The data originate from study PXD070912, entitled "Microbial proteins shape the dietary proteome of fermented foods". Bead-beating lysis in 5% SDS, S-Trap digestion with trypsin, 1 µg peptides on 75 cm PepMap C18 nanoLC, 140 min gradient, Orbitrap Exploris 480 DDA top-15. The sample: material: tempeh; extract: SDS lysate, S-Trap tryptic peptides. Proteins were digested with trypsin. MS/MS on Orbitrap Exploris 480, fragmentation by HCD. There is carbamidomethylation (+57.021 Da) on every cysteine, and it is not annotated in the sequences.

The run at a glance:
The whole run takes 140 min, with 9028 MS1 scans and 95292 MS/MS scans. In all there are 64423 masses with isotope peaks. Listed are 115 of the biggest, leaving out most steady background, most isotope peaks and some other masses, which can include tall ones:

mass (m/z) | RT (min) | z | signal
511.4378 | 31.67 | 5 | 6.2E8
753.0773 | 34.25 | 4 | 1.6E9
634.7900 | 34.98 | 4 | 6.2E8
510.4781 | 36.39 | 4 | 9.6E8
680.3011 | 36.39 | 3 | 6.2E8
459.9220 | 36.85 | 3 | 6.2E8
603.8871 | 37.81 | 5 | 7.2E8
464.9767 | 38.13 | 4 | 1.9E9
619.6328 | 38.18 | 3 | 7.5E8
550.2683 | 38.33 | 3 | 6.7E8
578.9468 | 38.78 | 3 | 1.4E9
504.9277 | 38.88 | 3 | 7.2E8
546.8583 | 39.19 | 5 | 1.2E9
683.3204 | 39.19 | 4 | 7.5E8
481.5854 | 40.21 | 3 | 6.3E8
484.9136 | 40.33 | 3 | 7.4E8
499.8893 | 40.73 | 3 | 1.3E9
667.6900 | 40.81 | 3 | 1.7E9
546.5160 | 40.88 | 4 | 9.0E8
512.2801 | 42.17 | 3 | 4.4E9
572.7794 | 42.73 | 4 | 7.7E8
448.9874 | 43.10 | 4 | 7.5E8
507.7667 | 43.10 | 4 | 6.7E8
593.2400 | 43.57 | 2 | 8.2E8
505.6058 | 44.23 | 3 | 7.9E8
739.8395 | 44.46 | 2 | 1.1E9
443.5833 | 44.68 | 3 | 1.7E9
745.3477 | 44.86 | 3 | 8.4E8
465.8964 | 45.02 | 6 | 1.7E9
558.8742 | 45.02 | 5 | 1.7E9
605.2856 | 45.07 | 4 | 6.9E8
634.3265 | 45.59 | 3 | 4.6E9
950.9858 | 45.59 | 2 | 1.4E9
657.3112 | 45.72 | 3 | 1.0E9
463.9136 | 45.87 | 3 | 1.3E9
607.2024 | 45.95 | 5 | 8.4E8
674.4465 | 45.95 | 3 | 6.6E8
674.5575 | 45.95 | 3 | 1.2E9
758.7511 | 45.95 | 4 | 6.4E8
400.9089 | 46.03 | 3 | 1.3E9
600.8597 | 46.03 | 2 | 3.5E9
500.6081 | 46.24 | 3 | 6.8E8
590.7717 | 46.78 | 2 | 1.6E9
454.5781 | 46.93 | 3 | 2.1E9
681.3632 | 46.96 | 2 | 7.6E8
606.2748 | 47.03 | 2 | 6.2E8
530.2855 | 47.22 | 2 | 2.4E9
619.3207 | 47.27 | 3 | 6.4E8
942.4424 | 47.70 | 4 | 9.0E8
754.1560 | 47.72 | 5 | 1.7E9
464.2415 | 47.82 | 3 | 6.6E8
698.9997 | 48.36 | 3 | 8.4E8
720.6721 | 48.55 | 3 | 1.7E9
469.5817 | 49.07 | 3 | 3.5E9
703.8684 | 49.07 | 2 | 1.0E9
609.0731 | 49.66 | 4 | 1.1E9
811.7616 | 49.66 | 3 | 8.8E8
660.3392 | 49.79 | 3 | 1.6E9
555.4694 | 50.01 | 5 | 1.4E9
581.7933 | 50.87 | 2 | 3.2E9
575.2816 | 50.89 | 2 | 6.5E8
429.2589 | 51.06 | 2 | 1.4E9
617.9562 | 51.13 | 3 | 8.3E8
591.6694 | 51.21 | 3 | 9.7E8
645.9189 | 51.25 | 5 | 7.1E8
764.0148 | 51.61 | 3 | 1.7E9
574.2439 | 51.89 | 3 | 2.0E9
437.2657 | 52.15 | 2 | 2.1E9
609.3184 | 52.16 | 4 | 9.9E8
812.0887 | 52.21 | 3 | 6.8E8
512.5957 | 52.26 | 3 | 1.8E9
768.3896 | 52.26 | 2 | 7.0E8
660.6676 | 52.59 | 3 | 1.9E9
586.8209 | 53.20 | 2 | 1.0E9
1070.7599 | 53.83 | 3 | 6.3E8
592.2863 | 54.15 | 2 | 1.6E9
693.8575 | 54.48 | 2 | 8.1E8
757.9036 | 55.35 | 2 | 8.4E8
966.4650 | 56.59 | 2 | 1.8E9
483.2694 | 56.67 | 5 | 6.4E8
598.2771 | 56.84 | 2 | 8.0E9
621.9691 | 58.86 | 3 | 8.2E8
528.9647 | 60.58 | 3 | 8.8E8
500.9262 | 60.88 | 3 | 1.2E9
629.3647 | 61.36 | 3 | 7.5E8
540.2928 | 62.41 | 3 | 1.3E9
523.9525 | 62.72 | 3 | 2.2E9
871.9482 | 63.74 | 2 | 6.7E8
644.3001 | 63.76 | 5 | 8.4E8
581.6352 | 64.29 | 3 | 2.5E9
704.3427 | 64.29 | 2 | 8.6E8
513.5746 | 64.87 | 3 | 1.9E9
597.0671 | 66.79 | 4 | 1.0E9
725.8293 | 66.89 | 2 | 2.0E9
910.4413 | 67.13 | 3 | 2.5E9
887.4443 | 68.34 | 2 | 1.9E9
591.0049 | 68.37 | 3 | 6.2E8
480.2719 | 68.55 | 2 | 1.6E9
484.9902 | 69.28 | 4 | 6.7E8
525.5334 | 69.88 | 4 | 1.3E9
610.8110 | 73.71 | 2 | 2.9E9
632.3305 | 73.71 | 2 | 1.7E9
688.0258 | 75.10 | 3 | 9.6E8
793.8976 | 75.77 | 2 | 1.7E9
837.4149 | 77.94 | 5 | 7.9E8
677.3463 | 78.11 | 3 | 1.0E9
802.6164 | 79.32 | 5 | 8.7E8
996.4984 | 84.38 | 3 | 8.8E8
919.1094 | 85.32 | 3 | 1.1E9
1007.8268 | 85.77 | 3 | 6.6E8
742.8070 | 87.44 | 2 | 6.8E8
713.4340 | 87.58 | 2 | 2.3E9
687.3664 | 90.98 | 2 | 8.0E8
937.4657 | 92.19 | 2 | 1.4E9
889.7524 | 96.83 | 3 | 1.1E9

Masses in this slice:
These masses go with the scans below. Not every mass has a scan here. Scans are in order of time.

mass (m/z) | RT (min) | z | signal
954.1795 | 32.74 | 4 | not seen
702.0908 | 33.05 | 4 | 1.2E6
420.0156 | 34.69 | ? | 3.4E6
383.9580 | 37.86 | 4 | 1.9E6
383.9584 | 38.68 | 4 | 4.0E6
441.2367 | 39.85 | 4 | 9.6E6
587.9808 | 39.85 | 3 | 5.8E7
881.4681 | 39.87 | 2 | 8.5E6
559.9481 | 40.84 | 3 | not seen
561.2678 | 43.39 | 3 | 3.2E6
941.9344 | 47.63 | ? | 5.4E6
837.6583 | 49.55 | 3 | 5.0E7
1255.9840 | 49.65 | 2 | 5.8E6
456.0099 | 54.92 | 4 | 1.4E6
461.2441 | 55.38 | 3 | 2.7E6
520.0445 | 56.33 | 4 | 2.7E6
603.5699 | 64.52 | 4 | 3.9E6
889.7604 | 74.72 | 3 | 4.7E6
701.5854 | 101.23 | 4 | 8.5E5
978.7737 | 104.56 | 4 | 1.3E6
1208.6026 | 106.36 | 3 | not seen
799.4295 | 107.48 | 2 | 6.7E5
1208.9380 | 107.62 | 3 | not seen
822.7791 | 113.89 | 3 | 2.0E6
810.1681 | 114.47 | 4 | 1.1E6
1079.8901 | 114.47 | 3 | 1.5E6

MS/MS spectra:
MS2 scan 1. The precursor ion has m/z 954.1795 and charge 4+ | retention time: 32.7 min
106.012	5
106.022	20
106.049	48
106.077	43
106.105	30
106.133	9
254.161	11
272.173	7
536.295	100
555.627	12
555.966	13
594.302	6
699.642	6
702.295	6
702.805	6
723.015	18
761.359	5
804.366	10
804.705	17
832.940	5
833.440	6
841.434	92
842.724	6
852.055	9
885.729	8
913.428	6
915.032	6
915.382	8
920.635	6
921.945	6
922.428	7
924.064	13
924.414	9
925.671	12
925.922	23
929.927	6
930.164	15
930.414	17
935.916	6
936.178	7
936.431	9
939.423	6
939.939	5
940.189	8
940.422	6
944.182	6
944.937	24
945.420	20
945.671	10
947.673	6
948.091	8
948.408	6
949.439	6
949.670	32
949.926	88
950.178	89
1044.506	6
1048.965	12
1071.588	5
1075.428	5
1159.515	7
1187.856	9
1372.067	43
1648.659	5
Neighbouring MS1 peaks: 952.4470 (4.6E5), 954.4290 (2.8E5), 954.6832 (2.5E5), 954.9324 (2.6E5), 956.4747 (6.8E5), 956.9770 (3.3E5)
Peak identities: 272.173 y2 +RP | 1071.588 y9 | 536.295 y9^2 | 832.940 y14^2 | 555.627 y14^3 | 723.015 y18^3 | 761.359 y19^3 +D | 804.366 y20^3 +E | 842.724 y21^3 +D | 885.729 y22^3 +E | 924.064 y23^3 +D | 254.161 b2 +RP | 1044.506 b9 | 1159.515 b10 +D | 702.295 b12^2 +ED | 1075.428 b18^2 | 1372.067 b23^2 | 915.032 b23^3 | 949.670 parent-18^4 | 949.926 parent-17^4 | 555.966 y14^3 iso1 | 804.705 y20^3 iso1 | 833.440 y14^2 iso1 | 950.178 parent-17^4 iso1
Peptide: RPSHGKHEDDEDEDEEEDQPRPDHPPQRPSRP
Estimated confidence: strong

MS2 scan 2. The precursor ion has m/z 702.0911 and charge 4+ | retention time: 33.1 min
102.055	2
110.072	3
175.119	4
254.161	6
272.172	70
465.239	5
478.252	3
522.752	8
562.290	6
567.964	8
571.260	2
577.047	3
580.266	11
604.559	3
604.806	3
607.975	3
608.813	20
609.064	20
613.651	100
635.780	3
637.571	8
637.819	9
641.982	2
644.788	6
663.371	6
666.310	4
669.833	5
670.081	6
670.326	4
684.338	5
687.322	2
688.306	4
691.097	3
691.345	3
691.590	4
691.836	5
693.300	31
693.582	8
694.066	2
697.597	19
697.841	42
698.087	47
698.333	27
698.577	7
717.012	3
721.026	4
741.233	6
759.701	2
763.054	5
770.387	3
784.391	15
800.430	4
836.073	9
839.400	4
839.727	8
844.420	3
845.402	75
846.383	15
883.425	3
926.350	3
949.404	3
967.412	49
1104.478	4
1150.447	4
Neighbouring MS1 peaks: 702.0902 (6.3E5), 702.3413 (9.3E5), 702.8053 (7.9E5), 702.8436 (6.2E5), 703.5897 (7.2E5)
Peak identities: 175.119 y1 +R | 272.172 y2 +P | 883.425 y7 | 567.964 y14^3 | 613.651 y15^3 +H | 684.338 y17^3 +PD | 608.813 y20^4 +QPR | 637.571 y21^4 +D | 669.833 y22^4 +E | 967.412 b8 | 1104.478 b9 +H | 717.012 b18^3 | 759.701 b19^3 +Q | 845.402 b21^3 +QE | 254.161 y2-18 | 949.404 b8-18 | 102.055 a1 | 697.841 parent-17^4 | 110.072 Imm-H | 609.064 y20^4 iso1 | 637.819 y21^4 iso1 | 670.081 y22^4 iso1 | 670.326 y22^4 iso2 | 698.087 parent-17^4 iso1 | 698.333 parent-17^4 iso2
Peptide: EEDQPRPDHPPQRPSRPEQQEPR
Estimated confidence: moderate

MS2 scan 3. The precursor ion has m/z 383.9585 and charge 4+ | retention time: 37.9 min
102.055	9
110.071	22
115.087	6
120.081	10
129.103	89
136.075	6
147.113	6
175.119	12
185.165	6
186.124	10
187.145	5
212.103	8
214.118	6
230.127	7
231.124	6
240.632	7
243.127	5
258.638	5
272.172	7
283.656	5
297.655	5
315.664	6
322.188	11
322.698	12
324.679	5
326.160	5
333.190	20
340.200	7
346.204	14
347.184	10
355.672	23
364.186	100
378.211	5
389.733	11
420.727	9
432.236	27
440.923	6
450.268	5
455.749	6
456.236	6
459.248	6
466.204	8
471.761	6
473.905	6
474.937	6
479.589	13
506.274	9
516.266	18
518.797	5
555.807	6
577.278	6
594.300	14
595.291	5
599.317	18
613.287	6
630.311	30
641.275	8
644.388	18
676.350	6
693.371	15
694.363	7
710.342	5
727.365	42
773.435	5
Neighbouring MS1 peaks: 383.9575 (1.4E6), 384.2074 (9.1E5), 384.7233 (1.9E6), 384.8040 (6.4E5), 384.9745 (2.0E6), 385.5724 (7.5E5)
Peak identities: 175.119 y1 +R | 322.188 y2 +F | 459.248 y3 +H | 230.127 y3^2 | 516.266 y4 +G | 258.638 y4^2 | 630.311 y5 +N | 727.365 y6 +P | 364.186 y6^2 | 243.127 y6^3 | 420.727 y7^2 +I | 240.632 b4^2 | 594.300 b5 +N | 297.655 b5^2 | 693.371 b6 +V | 347.184 b6^2 | 613.287 y5-17 | 710.342 y6-17 | 355.672 y6-17^2 | 577.278 b5-17 | 676.350 b6-17 | 186.124 int(NV-28) | 212.103 int(PN) | 214.118 int(NV) | 466.204 int(HN[Deamidated]NV) | 110.071 Imm-H | 120.081 Imm-F
Peptide: VKHN[Deamidated]NVIPNGHFR
Estimated confidence: moderate
Other possibilities: VKHNN[Deamidated]VIPNGHFR - very weak

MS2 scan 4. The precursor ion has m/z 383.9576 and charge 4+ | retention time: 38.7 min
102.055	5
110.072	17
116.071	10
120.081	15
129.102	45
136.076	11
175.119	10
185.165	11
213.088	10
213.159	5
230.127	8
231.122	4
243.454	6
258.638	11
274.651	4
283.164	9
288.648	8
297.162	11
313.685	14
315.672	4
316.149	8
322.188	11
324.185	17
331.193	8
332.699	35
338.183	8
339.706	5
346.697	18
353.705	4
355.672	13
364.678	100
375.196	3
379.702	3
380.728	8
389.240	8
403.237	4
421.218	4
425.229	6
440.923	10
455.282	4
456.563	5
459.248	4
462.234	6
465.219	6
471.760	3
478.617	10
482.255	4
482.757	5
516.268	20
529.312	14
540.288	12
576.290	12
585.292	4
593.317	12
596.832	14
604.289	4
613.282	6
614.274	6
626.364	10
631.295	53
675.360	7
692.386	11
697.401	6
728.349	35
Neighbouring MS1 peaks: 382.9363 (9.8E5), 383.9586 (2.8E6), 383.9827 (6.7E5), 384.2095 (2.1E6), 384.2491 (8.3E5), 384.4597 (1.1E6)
Peak identities: 175.119 y1 +R | 322.188 y2 +F | 459.248 y3 +H | 230.127 y3^2 | 516.268 y4 +G | 258.638 y4^2 | 631.295 y5 +N[Deamidated] | 316.149 y5^2 | 728.349 y6 +P | 364.678 y6^2 | 243.454 y6^3 | 421.218 y7^2 +I | 593.317 b5 | 297.162 b5^2 | 692.386 b6 +V | 346.697 b6^2 | 403.237 b7^2 +I | 614.274 y5-17 | 576.290 b5-17 | 288.648 b5-17^2 | 675.360 b6-17 | 338.183 b6-17^2 | 379.702 parent-17^4 | 185.165 int(VI-28) | 213.088 int(PN[Deamidated]) | 213.159 int(VI) | 465.219 int(HNNV) | 110.072 Imm-H | 120.081 Imm-F
Peptide: VKHNNVIPN[Deamidated]GHFR
Estimated confidence: very strong

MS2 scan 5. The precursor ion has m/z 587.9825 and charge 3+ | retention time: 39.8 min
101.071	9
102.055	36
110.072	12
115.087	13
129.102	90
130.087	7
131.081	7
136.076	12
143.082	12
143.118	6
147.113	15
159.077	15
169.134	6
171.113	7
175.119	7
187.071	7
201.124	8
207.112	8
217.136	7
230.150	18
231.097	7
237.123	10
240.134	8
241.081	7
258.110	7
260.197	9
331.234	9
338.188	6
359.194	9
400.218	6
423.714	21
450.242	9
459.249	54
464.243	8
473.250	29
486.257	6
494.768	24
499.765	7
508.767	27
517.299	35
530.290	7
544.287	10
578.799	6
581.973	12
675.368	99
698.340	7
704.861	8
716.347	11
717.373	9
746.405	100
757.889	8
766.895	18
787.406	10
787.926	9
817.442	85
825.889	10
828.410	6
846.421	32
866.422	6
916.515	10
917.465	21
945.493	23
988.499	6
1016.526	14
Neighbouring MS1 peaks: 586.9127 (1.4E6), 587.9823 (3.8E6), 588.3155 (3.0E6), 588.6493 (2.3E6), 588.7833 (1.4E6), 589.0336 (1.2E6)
Peak identities: 147.113 y1 +K | 260.197 y2 +L | 331.234 y3 +A | 517.299 y5 +GE | 675.368 y7 +SA | 338.188 y7^2 | 746.405 y8 +A | 817.442 y9 +A | 916.515 y10 +V | 766.895 y15^2 | 230.150 b2 +TK | 359.194 b3 +E | 717.373 b6 +KTE | 846.421 b7 +E | 423.714 b7^2 | 945.493 b8 +V | 473.250 b8^2 | 1016.526 b9 +A | 508.767 b9^2 | 544.287 b10^2 +A | 716.347 b14^2 | 129.102 y1-18 | 130.087 y1-17 | 400.218 y9-18^2 | 450.242 y10-17^2 | 757.889 y15-18^2 | 828.410 b7-18 | 464.243 b8-18^2 | 499.765 b9-18^2 | 578.799 b11-18^2 | 581.973 parent-18^3 | 115.087 int(AA-28) | 131.081 int(AS-28) | 143.082 int(AA) | 143.118 int(VA-28) | 159.077 int(AS) | 171.113 int(VA) | 187.071 int(GE) | 231.097 int(TE) | 258.110 int(AGE) | 102.055 Imm-E
Peptide: TKEKTEEVAASAGEALK
Estimated confidence: very strong

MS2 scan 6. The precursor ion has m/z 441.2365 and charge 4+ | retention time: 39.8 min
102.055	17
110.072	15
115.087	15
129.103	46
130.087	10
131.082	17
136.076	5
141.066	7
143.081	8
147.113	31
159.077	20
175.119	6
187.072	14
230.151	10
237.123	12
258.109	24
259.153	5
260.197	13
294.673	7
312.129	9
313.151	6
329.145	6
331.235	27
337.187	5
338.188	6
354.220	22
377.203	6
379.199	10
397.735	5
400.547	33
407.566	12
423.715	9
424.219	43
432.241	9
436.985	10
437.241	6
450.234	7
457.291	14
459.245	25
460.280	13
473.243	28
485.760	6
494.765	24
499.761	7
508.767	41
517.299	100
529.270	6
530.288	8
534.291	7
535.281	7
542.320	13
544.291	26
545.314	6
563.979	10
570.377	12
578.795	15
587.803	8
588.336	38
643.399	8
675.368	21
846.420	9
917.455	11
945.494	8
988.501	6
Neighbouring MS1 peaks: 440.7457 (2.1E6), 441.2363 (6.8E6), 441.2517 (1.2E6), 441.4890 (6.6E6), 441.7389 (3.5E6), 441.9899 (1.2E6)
Same neutral mass as scan 5, in a different charge state and at about the same time. Shared peaks include that scan's b9^2, b10^2, y1, y2, y3, y5, y7 and y7^2.
Peak identities: 147.113 y1 +K | 260.197 y2 +L | 331.235 y3 +A | 460.280 y4 +E | 517.299 y5 +G | 259.153 y5^2 | 675.368 y7 +SA | 338.188 y7^2 | 230.151 b2 +TK | 588.336 b5 +EKT | 294.673 b5^2 | 846.420 b7 +EE | 423.715 b7^2 | 945.494 b8 +V | 508.767 b9^2 +A | 544.291 b10^2 +A | 587.803 b11^2 +S | 129.103 y1-18 | 130.087 y1-17 | 499.761 b9-18^2 | 535.281 b10-18^2 | 578.795 b11-18^2 | 436.985 parent-17^4 | 115.087 int(AA-28) | 131.082 int(AS-28) | 141.066 int(AS-18) | 143.081 int(AA) | 159.077 int(AS) | 187.072 int(GE) | 258.109 int(AGE) | 329.145 int(AGEA) | 102.055 Imm-E
Peptide: TKEKTEEVAASAGEALK
Estimated confidence: very strong

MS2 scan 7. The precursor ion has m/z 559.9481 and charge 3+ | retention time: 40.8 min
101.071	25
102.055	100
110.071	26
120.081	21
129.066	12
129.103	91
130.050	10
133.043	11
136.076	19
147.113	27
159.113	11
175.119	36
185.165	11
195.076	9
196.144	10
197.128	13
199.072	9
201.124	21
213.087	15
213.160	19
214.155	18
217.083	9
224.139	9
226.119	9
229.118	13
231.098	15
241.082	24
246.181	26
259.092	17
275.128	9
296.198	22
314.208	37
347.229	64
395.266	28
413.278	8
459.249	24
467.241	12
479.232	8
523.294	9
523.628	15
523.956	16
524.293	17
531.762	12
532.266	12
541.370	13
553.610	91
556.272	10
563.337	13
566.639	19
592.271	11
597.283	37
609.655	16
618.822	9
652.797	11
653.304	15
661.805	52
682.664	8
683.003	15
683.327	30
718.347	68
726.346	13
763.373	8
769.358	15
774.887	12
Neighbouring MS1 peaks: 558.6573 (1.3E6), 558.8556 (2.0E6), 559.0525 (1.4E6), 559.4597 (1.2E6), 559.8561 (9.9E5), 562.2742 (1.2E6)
Peak identities: 175.119 y1 +R | 467.241 y7^2 | 531.762 y8^2 +E | 597.283 y9^2 +M | 661.805 y10^2 +E | 718.347 y11^2 +L | 479.232 y11^3 | 774.887 y12^2 +L | 652.797 y10-18^2 | 224.139 b2-18 | 726.346 b6-18 | 101.071 a1 | 214.155 a2 | 553.610 parent-18^3 | 102.055 Imm-E | 532.266 y8^2 iso1 | 653.304 y10-18^2 iso1
Peptide: QLLEMEREEESKR picked at isotope +1
Estimated confidence: very strong

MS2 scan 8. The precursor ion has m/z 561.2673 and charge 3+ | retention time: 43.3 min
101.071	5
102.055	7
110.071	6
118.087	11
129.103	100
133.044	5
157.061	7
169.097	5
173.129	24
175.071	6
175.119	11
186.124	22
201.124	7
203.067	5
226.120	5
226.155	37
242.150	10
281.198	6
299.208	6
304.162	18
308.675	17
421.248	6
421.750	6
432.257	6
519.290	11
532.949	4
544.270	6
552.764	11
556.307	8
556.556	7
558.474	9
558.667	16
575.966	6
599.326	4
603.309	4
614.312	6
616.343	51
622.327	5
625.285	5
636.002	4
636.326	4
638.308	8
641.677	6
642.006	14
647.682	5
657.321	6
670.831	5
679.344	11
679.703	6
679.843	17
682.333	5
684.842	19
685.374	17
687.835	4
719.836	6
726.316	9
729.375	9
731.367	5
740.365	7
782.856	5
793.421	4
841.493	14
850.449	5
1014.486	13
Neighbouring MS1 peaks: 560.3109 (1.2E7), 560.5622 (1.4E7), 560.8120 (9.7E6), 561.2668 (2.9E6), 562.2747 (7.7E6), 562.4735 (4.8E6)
Peak identities: 118.087 y1 +V | 740.365 y12^2 | 203.067 b2 +SD | 726.316 b12^2 | 782.856 b13^2 +L | 731.367 y12-18^2 | 175.071 a2 | 102.055 Imm-E | 110.071 Imm-H | 133.044 Imm-C(cam)
Peptide: SDCVIHTHKEEDLV
Estimated confidence: weak

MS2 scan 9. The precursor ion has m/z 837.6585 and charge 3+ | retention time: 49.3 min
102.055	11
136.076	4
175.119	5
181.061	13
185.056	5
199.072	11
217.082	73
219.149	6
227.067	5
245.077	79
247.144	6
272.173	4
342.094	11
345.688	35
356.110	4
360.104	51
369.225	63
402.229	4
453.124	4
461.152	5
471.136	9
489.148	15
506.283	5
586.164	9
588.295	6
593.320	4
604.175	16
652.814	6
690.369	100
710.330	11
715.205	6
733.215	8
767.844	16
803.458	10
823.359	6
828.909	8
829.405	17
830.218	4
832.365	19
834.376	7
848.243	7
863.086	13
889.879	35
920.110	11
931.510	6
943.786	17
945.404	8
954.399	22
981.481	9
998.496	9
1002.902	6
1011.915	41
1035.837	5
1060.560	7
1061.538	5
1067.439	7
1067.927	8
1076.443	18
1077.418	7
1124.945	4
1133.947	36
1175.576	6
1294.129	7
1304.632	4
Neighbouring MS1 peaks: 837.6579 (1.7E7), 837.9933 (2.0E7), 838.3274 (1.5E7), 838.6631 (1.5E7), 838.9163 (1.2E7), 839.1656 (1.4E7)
Peak identities: 175.119 y1 +R | 272.173 y2 +P | 369.225 y3 +P | 506.283 y4 +H | 593.320 y5 +S | 690.369 y6 +P | 345.688 y6^2 | 803.458 y7 +I | 402.229 y7^2 | 931.510 y8 +Q | 1060.560 y9 +E | 1175.576 y10 +D | 588.295 y10^2 | 1304.632 y11 +E | 652.814 y11^2 | 710.330 y12^2 +D | 767.844 y13^2 +D | 832.365 y14^2 +E | 889.879 y15^2 +D | 954.399 y16^2 +E | 1011.915 y17^2 +D | 1076.443 y18^2 +E | 1133.947 y19^2 +D | 245.077 b2 +DE | 360.104 b3 +D | 489.148 b4 +E | 604.175 b5 +D | 733.215 b6 +E | 848.243 b7 +D | 823.359 y14-18^2 | 945.404 y16-18^2 | 1002.902 y17-18^2 | 1067.439 y18-18^2 | 1067.927 y18-17^2 | 1124.945 y19-18^2 | 227.067 b2-18 | 342.094 b3-18 | 471.136 b4-18 | 586.164 b5-18 | 715.205 b6-18 | 217.082 a2 | 461.152 a4 | 102.055 Imm-E
Peptide: DEDEDEDEDDEDEQIPSHPPR
Estimated confidence: very strong

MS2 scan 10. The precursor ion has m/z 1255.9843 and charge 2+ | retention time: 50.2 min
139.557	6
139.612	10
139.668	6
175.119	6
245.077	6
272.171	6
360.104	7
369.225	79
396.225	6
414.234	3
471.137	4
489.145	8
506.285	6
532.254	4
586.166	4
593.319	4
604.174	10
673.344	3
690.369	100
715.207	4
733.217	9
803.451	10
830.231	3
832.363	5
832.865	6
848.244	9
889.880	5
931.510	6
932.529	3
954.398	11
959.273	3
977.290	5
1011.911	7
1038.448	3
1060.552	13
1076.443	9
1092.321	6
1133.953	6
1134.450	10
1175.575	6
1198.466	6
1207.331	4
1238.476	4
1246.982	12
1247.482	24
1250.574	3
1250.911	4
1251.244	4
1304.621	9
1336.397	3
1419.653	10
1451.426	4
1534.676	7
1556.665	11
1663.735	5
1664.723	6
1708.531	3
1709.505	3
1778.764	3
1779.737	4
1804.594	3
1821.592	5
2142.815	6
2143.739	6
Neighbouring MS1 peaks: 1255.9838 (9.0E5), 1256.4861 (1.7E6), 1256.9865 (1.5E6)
Same neutral mass as scan 9, in a different charge state. Recurring here: that scan's y10, y11, y14^2, y15^2, y16^2, y17^2, y18^2 and y19^2.
Peak identities: 175.119 y1 +R | 272.171 y2 +P | 369.225 y3 +P | 506.285 y4 +H | 593.319 y5 +S | 690.369 y6 +P | 803.451 y7 +I | 931.510 y8 +Q | 1060.552 y9 +E | 1175.575 y10 +D | 1304.621 y11 +E | 1419.653 y12 +D | 1534.676 y13 +D | 1663.735 y14 +E | 832.363 y14^2 | 1778.764 y15 +D | 889.880 y15^2 | 954.398 y16^2 +E | 1011.911 y17^2 +D | 1076.443 y18^2 +E | 1133.953 y19^2 +D | 1198.466 y20^2 +E | 245.077 b2 +DE | 360.104 b3 +D | 489.145 b4 +E | 604.174 b5 +D | 733.217 b6 +E | 848.244 b7 +D | 977.290 b8 +E | 1092.321 b9 +D | 1207.331 b10 +D | 1336.397 b11 +E | 1451.426 b12 +D | 1708.531 b14 +EQ | 1821.592 b15 +I | 673.344 y6-17 | 471.137 b4-18 | 586.166 b5-18 | 715.207 b6-18 | 830.231 b7-18 | 959.273 b8-18 | 1246.982 parent-18^2 | 1247.482 parent-17^2 | 832.865 y14^2 iso1 | 1134.450 y19^2 iso1
Peptide: DEDEDEDEDDEDEQIPSHPPR
Estimated confidence: very strong

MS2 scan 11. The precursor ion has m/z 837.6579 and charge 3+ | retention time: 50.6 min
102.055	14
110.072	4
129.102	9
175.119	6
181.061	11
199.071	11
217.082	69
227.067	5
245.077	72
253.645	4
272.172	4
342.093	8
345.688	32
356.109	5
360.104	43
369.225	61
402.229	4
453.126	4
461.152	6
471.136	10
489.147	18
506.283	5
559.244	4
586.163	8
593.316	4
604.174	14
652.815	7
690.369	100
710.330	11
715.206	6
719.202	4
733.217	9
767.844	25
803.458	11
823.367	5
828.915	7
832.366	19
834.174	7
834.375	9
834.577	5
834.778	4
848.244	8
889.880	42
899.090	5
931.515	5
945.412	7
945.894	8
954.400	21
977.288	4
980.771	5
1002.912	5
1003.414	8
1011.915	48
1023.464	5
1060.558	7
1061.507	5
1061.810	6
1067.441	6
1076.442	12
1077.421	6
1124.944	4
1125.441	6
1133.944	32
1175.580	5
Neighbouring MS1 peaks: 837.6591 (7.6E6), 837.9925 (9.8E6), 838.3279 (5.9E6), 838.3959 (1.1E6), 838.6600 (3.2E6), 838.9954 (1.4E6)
The same precursor as scan 9. The peaks in common include that scan's y12^2, y13^2, y14^2, y15^2, y16^2, y17^2, y18^2 and y19^2.
Peak identities: 175.119 y1 +R | 272.172 y2 +P | 369.225 y3 +P | 506.283 y4 +H | 253.645 y4^2 | 593.316 y5 +S | 690.369 y6 +P | 345.688 y6^2 | 803.458 y7 +I | 402.229 y7^2 | 931.515 y8 +Q | 1060.558 y9 +E | 1175.580 y10 +D | 652.815 y11^2 +E | 710.330 y12^2 +D | 767.844 y13^2 +D | 832.366 y14^2 +E | 889.880 y15^2 +D | 954.400 y16^2 +E | 1011.915 y17^2 +D | 1076.442 y18^2 +E | 1133.944 y19^2 +D | 245.077 b2 +DE | 360.104 b3 +D | 489.147 b4 +E | 604.174 b5 +D | 733.217 b6 +E | 848.244 b7 +D | 977.288 b8 +E | 823.367 y14-18^2 | 945.894 y16-17^2 | 1002.912 y17-18^2 | 1124.944 y19-18^2 | 1125.441 y19-17^2 | 227.067 b2-18 | 342.093 b3-18 | 471.136 b4-18 | 586.163 b5-18 | 715.206 b6-18 | 217.082 a2 | 461.152 a4 | 102.055 Imm-E | 110.072 Imm-H | 1003.414 y17-18^2 iso1
Peptide: DEDEDEDEDDEDEQIPSHPPR
Estimated confidence: very strong

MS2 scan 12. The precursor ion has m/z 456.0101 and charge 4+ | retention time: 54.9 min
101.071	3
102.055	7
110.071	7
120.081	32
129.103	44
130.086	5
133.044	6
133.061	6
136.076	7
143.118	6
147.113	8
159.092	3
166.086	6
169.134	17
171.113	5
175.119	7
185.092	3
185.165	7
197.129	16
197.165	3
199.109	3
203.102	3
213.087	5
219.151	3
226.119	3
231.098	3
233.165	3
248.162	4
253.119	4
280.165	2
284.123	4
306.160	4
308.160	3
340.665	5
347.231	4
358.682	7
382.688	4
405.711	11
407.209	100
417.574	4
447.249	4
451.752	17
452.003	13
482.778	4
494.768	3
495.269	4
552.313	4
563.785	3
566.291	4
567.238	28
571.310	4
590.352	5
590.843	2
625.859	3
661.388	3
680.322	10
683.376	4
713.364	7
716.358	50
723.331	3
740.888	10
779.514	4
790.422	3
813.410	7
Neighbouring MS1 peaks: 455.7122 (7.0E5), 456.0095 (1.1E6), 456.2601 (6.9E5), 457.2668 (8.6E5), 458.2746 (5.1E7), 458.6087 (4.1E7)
Peak identities: 147.113 y1 +K | 248.162 y2 +T | 347.231 y3 +V | 590.352 y5 +DK | 482.778 y8^2 +FLN | 625.859 y11^2 +ASK | 417.574 y11^3 | 683.376 y12^2 +D | 740.888 y13^2 +D | 790.422 y14^2 +V | 571.310 b5 | 129.103 y1-18 | 130.086 y1-17 | 451.752 parent-17^4 | 120.081 Imm-F | 452.003 parent-17^4 iso1
Peptide: KLVDDASKFLNDKVTK
Estimated confidence: very strong

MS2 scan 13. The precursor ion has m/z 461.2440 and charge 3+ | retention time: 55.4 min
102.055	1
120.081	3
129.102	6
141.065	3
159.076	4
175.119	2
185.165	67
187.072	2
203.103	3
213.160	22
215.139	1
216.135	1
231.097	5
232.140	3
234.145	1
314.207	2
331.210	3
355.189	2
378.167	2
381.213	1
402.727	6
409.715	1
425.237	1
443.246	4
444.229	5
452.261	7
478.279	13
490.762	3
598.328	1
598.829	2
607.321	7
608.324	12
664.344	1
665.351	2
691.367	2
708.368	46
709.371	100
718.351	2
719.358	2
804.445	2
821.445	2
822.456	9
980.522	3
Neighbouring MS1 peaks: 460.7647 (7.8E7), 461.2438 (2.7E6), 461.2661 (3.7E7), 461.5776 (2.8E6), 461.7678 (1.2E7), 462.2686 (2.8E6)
Peak identities: 234.145 y2 +SK | 381.213 y3 +F | 980.522 y8 | 490.762 y8^2 | 598.328 y10^2 +SK | 187.072 b2 +GE | 129.102 y1-18 | 216.135 y2-18 | 159.076 a2 | 102.055 Imm-E | 120.081 Imm-F | 598.829 y10^2 iso1
Peptide: GESKPQFNIFSK
Estimated confidence: moderate

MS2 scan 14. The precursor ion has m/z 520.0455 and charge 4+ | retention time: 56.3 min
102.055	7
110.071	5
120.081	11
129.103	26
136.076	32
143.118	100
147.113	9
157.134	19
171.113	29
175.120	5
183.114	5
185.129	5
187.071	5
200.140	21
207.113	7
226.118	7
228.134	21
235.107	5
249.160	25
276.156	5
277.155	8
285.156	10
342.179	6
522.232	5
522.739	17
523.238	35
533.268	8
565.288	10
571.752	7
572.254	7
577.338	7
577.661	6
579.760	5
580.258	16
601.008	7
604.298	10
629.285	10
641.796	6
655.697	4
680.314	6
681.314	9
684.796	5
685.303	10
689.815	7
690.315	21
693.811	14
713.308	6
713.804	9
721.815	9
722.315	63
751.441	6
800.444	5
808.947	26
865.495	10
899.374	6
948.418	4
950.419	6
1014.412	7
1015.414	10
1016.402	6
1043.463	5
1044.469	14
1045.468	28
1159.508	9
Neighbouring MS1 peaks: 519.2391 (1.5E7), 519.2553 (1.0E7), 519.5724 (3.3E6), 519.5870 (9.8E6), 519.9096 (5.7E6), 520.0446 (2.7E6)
Peak identities: 147.113 y1 +K | 276.156 y2 +E | 751.441 y13^2 | 808.947 y14^2 +D | 865.495 y15^2 +L | 601.008 y16^3 +A | 277.155 b2 +LY | 129.103 y1-18 | 249.160 a2 | 102.055 Imm-E | 136.076 Imm-Y
Peptide: LYALDDELKLGNKVTKEK
Estimated confidence: strong

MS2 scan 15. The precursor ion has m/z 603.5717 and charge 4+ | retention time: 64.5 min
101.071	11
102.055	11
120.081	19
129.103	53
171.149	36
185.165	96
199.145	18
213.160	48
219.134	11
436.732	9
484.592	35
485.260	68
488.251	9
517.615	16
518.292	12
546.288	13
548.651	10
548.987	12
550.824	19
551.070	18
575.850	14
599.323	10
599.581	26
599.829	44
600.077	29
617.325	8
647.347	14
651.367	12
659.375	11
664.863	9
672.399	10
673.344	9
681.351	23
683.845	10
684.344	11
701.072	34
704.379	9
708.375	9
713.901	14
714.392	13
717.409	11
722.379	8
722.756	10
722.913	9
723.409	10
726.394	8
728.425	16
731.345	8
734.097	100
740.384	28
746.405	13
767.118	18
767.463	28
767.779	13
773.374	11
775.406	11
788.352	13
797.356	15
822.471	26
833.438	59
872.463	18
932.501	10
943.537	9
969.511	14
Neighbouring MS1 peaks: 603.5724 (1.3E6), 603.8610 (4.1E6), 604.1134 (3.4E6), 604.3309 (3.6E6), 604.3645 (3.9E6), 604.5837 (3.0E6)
Peak identities: 546.288 y5 | 659.375 y6 +L | 746.405 y7 +S | 833.438 y8 +S | 932.501 y9 +V | 683.845 b12^2 | 740.384 b13^2 +I | 129.103 y1-18 | 120.081 Imm-F | 684.344 b12^2 iso1
Peptide: DNKKFTFAGKDNIVSSLDNVAK
Estimated confidence: strong

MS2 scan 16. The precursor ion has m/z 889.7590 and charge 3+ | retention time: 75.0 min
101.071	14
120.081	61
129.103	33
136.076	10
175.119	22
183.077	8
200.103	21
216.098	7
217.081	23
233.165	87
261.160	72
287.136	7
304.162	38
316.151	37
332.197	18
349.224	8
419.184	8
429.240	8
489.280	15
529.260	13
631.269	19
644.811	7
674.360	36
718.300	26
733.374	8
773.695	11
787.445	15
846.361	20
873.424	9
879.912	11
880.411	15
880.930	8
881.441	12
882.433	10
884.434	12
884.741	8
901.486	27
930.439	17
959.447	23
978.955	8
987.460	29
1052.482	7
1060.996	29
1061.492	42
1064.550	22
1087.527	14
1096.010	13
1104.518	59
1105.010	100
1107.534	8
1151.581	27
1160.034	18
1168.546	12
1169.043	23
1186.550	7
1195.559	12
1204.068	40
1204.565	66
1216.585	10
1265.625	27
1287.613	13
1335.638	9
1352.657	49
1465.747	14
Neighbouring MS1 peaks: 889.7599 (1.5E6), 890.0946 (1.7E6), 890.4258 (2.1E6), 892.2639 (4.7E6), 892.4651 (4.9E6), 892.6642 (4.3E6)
Peak identities: 175.119 y1 +R | 304.162 y2 +E | 419.184 y3 +D | 631.269 y5 +PD | 718.300 y6 +S | 846.361 y7 +Q | 959.447 y8 +L | 1087.527 y9 +K | 1216.585 y10 +E | 1287.613 y11 +A | 879.912 y15^2 | 930.439 y16^2 +T | 987.460 y17^2 +N | 1060.996 y18^2 +F | 1104.518 y19^2 +S | 1168.546 y20^2 +Q | 1204.068 y21^2 +A | 261.160 b2 +FL | 332.197 b3 +A | 287.136 y2-17 | 978.955 y17-17^2 | 1052.482 y18-17^2 | 1096.010 y19-17^2 | 1160.034 y20-17^2 | 1195.559 y21-17^2 | 233.165 a2 | 200.103 int(AQ) | 216.098 int(QS) | 101.071 Imm-Q | 120.081 Imm-F | 880.411 y15^2 iso1 | 1061.492 y18^2 iso1 | 1105.010 y19^2 iso1 | 1169.043 y20^2 iso1 | 1204.565 y21^2 iso1
Peptide: FLAQSFNTNEDIAEKLQSPDDER
Estimated confidence: very strong

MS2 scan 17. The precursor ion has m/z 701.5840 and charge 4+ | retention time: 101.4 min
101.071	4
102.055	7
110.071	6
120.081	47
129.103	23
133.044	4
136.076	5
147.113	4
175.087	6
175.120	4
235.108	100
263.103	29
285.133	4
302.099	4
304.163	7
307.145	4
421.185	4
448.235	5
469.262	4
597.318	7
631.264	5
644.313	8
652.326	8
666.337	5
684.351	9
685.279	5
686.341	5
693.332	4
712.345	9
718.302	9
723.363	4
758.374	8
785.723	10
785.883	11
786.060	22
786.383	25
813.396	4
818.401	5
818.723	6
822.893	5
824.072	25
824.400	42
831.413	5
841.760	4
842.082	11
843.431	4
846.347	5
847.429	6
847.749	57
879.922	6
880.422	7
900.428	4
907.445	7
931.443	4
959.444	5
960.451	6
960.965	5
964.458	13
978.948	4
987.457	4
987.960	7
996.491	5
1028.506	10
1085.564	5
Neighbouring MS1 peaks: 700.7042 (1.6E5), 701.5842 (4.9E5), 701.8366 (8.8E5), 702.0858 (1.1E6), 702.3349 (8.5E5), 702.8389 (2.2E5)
Peak identities: 147.113 y1 +K | 307.145 y2 +C | 421.185 y3 +N | 712.345 y11^2 | 785.883 y12^2 +F | 964.458 y15^2 +DEL | 1028.506 y16^2 +K | 785.723 y19^3 +GEL | 824.072 y20^3 +D | 847.749 y21^3 +A | 263.103 b2 +DF | 129.103 y1-18 | 235.108 a2 | 302.099 int(DGE) | 102.055 Imm-E | 120.081 Imm-F | 133.044 Imm-C(cam) | 786.060 y19^3 iso1 | 824.400 y20^3 iso1
Peptide: DFADGELKDELFCIRFPSIENCK
Estimated confidence: very strong
Likely co-fragmented peptide: HFLAQSFNTNEDIAEKLQSPDDER [z=4] - 175.120 y1 | 285.133 b2 | 304.163 y2 | 597.318 b5 | 684.351 b6 | 718.302 y6 | 831.413 b7 | 959.444 y8

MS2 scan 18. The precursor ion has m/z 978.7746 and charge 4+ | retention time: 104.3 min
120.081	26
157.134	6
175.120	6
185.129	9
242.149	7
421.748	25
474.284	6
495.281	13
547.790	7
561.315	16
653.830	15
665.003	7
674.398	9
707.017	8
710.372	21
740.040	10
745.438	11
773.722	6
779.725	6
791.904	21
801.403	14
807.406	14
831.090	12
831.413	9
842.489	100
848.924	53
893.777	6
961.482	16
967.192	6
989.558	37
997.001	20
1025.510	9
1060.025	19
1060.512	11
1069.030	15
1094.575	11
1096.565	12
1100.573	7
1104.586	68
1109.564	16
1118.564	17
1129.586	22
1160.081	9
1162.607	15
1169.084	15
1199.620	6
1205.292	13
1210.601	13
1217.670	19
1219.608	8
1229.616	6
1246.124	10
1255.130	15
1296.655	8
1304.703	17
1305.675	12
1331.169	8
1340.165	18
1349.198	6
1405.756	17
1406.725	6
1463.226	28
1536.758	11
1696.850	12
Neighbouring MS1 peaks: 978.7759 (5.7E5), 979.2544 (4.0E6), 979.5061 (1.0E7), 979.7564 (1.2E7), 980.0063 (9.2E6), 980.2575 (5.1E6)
Peak identities: none made
Peptide: unknown

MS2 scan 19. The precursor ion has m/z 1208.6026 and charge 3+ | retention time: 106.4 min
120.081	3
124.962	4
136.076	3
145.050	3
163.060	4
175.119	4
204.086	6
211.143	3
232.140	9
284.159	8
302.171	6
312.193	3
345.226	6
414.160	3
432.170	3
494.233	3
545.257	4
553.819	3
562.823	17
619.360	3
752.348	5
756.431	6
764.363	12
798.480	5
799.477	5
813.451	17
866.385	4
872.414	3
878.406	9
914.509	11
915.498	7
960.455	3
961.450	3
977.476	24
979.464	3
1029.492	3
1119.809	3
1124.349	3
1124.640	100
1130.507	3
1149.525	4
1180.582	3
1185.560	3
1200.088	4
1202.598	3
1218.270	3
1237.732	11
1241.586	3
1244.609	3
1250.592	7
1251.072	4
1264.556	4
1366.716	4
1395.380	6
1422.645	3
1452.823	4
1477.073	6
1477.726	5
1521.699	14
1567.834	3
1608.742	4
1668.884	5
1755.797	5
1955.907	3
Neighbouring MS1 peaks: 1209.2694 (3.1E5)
Peak identities: 175.119 y1 +R | 232.140 y2 +G | 345.226 y3 +I | 756.431 y7 | 813.451 y8 +G | 914.509 y9 +T | 1124.640 y11 +PL | 562.823 y11^2 | 1237.732 y12 +I | 619.360 y12^2 | 1452.823 y14 +SQ | 1567.834 y15 +D | 1668.884 y16 +T | 494.233 b5 | 764.363 b8 +GNV | 878.406 b9 +N | 977.476 b10 +V | 1149.525 b12 +GD | 1264.556 b13 +D | 1422.645 b15 +GT | 1521.699 b16 +V | 1608.742 b17 +S | 1755.797 b18 +F | 1955.907 b20 +SI | 1250.592 b25^2 | 553.819 y11-18^2 | 960.455 b10-17 | 752.348 b16-18^2 | 1241.586 b25-18^2 | 1202.598 parent-18^3 | 211.143 int(IP) | 284.159 int(SIT-18) | 302.171 int(SIT) | 312.193 int(PLT) | 432.170 int(TDSQ) | 120.081 Imm-F | 961.450 b10-17 iso1
Peptide: HAGDLGNVNVGDDGTVSFSITDSQIPLTGPNSIIGR
Estimated confidence: very strong

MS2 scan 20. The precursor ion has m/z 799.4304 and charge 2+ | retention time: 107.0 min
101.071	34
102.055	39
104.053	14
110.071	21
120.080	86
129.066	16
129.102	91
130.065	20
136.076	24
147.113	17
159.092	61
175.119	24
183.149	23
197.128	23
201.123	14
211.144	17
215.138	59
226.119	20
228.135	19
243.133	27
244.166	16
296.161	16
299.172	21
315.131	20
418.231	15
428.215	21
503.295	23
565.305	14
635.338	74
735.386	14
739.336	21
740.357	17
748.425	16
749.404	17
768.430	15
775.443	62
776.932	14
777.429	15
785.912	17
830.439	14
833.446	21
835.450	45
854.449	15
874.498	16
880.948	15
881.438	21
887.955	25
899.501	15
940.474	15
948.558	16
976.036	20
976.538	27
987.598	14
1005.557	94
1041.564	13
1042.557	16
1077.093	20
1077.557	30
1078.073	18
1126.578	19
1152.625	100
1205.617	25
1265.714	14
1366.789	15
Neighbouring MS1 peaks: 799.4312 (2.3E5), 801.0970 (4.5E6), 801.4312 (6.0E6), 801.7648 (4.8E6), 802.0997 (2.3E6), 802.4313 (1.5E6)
Peak identities: 147.113 y1 +K | 635.338 y5 | 748.425 y6 +L | 835.450 y7 +S | 418.231 y7^2 | 1005.557 y9 +GL | 1152.625 y10 +F | 1265.714 y11 +L | 129.102 y1-18 | 315.131 b4-18 | 428.215 b5-18 | 1042.557 b11-18 | 120.080 Imm-F | 136.076 Imm-Y
Peptide: ASSSLFGLSLPDYLK
Estimated confidence: very strong

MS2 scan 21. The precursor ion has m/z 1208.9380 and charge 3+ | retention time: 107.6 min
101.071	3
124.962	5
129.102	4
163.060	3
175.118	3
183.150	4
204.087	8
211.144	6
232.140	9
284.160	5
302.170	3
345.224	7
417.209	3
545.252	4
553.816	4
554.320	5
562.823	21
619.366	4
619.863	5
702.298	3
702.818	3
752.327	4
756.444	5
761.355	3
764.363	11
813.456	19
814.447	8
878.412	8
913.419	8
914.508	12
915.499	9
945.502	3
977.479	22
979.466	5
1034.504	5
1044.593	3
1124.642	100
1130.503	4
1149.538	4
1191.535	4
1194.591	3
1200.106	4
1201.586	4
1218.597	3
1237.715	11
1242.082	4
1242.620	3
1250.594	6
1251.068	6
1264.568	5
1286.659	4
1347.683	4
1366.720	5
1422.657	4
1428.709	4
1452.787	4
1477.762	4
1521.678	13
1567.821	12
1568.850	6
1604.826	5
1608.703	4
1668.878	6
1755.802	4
Peak identities: 175.118 y1 +R | 232.140 y2 +G | 345.224 y3 +I | 756.444 y7 | 813.456 y8 +G | 914.508 y9 +T | 1124.642 y11 +PL | 562.823 y11^2 | 1237.715 y12 +I | 619.366 y12^2 | 1567.821 y15 +DSQ | 1668.878 y16 +T | 764.363 b8 | 878.412 b9 +N | 977.479 b10 +V | 1034.504 b11 +G | 1149.538 b12 +D | 1264.568 b13 +D | 1521.678 b16 +GTV | 761.355 b16^2 | 1608.703 b17 +S | 1755.802 b18 +F | 1250.594 b25^2 | 553.816 y11-18^2 | 554.320 y11-17^2 | 1286.659 y25-18^2 | 702.818 b15-18^2 | 913.419 b19-17^2 | 1242.082 b25-17^2 | 183.150 int(IP-28) | 211.144 int(IP) | 284.160 int(SIT-18) | 302.170 int(SIT) | 101.071 Imm-Q | 619.863 y12^2 iso1
Peptide: HAGDLGNVNVGDDGTVSFSITDSQIPLTGPNSIIGR picked at isotope +1
Estimated confidence: very strong

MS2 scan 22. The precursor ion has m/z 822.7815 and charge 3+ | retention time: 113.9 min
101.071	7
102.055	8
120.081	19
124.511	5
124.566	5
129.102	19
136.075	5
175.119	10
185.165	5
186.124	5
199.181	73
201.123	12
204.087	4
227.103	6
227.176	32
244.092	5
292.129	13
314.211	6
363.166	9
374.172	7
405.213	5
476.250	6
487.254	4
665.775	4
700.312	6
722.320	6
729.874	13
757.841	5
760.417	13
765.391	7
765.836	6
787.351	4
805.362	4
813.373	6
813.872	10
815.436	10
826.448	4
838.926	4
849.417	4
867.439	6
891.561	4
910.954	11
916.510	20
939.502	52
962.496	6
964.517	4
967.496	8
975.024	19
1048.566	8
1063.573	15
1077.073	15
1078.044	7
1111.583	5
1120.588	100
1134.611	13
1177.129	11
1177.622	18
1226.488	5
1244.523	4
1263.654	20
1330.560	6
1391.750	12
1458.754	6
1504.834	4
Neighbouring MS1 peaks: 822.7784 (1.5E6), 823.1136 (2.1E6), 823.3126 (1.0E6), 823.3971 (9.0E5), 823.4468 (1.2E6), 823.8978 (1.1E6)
Peak identities: 175.119 y1 +R | 760.417 y6 | 916.510 y8 +GV | 1063.573 y9 +F | 1134.611 y10 +A | 1263.654 y11 +E | 1391.750 y12 +K | 1504.834 y13 +L | 826.448 y14^2 +F | 939.502 y16^2 +PE | 975.024 y17^2 +A | 1048.566 y18^2 +F | 1077.073 y19^2 +G | 1120.588 y20^2 +S | 1177.129 y21^2 +L | 227.176 b2 +IL | 314.211 b3 +S | 815.436 b8 | 962.496 b9 +F | 1111.583 y20-18^2 | 967.496 b18-18^2 | 199.181 a2 | 201.123 int(LS) | 227.103 int(PE) | 292.129 int(SGF) | 363.166 int(SGFA) | 374.172 int(PEF) | 405.213 int(LSGF) | 476.250 int(KEAF) | 487.254 int(PEFL) | 101.071 Imm-Q | 102.055 Imm-E | 120.081 Imm-F | 1177.622 y21^2 iso1
Peptide: ILSGFAPEFLKEAFGVNMQIVR
Estimated confidence: very strong

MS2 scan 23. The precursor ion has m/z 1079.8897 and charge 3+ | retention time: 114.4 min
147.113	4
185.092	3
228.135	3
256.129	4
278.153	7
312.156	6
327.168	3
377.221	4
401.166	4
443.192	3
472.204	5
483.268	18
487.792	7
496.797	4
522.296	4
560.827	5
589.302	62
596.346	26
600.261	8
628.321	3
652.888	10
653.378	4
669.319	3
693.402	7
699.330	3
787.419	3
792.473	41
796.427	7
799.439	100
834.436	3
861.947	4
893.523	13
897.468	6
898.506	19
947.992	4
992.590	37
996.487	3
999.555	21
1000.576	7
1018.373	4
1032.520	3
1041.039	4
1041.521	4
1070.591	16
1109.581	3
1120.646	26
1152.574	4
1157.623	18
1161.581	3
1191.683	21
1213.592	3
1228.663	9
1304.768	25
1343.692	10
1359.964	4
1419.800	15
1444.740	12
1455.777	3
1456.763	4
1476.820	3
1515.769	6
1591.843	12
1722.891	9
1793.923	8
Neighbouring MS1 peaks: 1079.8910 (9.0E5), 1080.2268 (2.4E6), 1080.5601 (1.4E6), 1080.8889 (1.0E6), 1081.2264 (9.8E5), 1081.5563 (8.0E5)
Peak identities: 147.113 y1 +K | 278.153 y2 +M | 377.221 y3 +V | 589.302 y5 +PD | 799.439 y7 +PI | 898.506 y8 +V | 999.555 y9 +T | 1070.591 y10 +A | 1157.623 y11 +S | 1228.663 y12 +A | 1343.692 y13 +D | 1444.740 y14 +T | 1515.769 y15 +A | 185.092 b2 +[Acetyl]-AA | 256.129 b3 +A | 327.168 b4 +A | 483.268 b5 +R | 693.402 b7 +PL | 792.473 b8 +V | 893.523 b9 +T | 992.590 b10 +V | 496.797 b10^2 | 1120.646 b11 +Q | 560.827 b11^2 | 1191.683 b12 +A | 596.346 b12^2 | 1304.768 b13 +L | 652.888 b13^2 | 1419.800 b14 +D | 1476.820 b15 +G | 1591.843 b16 +D | 796.427 b16^2 | 1722.891 b17 +M | 861.947 b17^2 | 1793.923 b18 +A | 897.468 b18^2 | 947.992 b19^2 +T | 487.792 b10-18^2 | 787.419 b16-18^2 | 1161.581 b24-18^2 | 228.135 a3 | 312.156 int(PDV) | 401.166 int(LDGD) | 522.296 int(PIPDV)
Peptide: [Acetyl]-AAAARPLVTVQALDGDMATDASATVPIPDVMK
Estimated confidence: very strong

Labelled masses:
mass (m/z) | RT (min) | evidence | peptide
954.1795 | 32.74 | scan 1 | RPSHGKHEDDEDEDEEEDQPRPDHPPQRPSRP
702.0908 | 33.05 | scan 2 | EEDQPRPDHPPQRPSRPEQQEPR (uncertain)
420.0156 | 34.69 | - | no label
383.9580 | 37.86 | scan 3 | VKHN[Deamidated]NVIPNGHFR (site uncertain)
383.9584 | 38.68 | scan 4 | VKHNNVIPN[Deamidated]GHFR
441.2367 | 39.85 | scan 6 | TKEKTEEVAASAGEALK
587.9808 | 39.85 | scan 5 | TKEKTEEVAASAGEALK
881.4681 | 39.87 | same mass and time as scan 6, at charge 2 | TKEKTEEVAASAGEALK
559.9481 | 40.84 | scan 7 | QLLEMEREEESKR picked at isotope +1
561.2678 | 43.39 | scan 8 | SDCVIHTHKEEDLV (uncertain)
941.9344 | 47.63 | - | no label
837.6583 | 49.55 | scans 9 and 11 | DEDEDEDEDDEDEQIPSHPPR
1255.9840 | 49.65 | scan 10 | DEDEDEDEDDEDEQIPSHPPR
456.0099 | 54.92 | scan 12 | KLVDDASKFLNDKVTK
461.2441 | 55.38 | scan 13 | GESKPQFNIFSK (uncertain)
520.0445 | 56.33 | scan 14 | LYALDDELKLGNKVTKEK
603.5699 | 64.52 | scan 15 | DNKKFTFAGKDNIVSSLDNVAK
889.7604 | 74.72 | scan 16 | FLAQSFNTNEDIAEKLQSPDDER
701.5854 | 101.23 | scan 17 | DFADGELKDELFCIRFPSIENCK
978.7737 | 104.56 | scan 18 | no label
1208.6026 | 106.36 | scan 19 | HAGDLGNVNVGDDGTVSFSITDSQIPLTGPNSIIGR
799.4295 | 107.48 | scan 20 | ASSSLFGLSLPDYLK
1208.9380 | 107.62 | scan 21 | HAGDLGNVNVGDDGTVSFSITDSQIPLTGPNSIIGR picked at isotope +1
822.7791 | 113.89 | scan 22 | ILSGFAPEFLKEAFGVNMQIVR
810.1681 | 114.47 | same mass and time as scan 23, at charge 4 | [Acetyl]-AAAARPLVTVQALDGDMATDASATVPIPDVMK
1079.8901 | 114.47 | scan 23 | [Acetyl]-AAAARPLVTVQALDGDMATDASATVPIPDVMK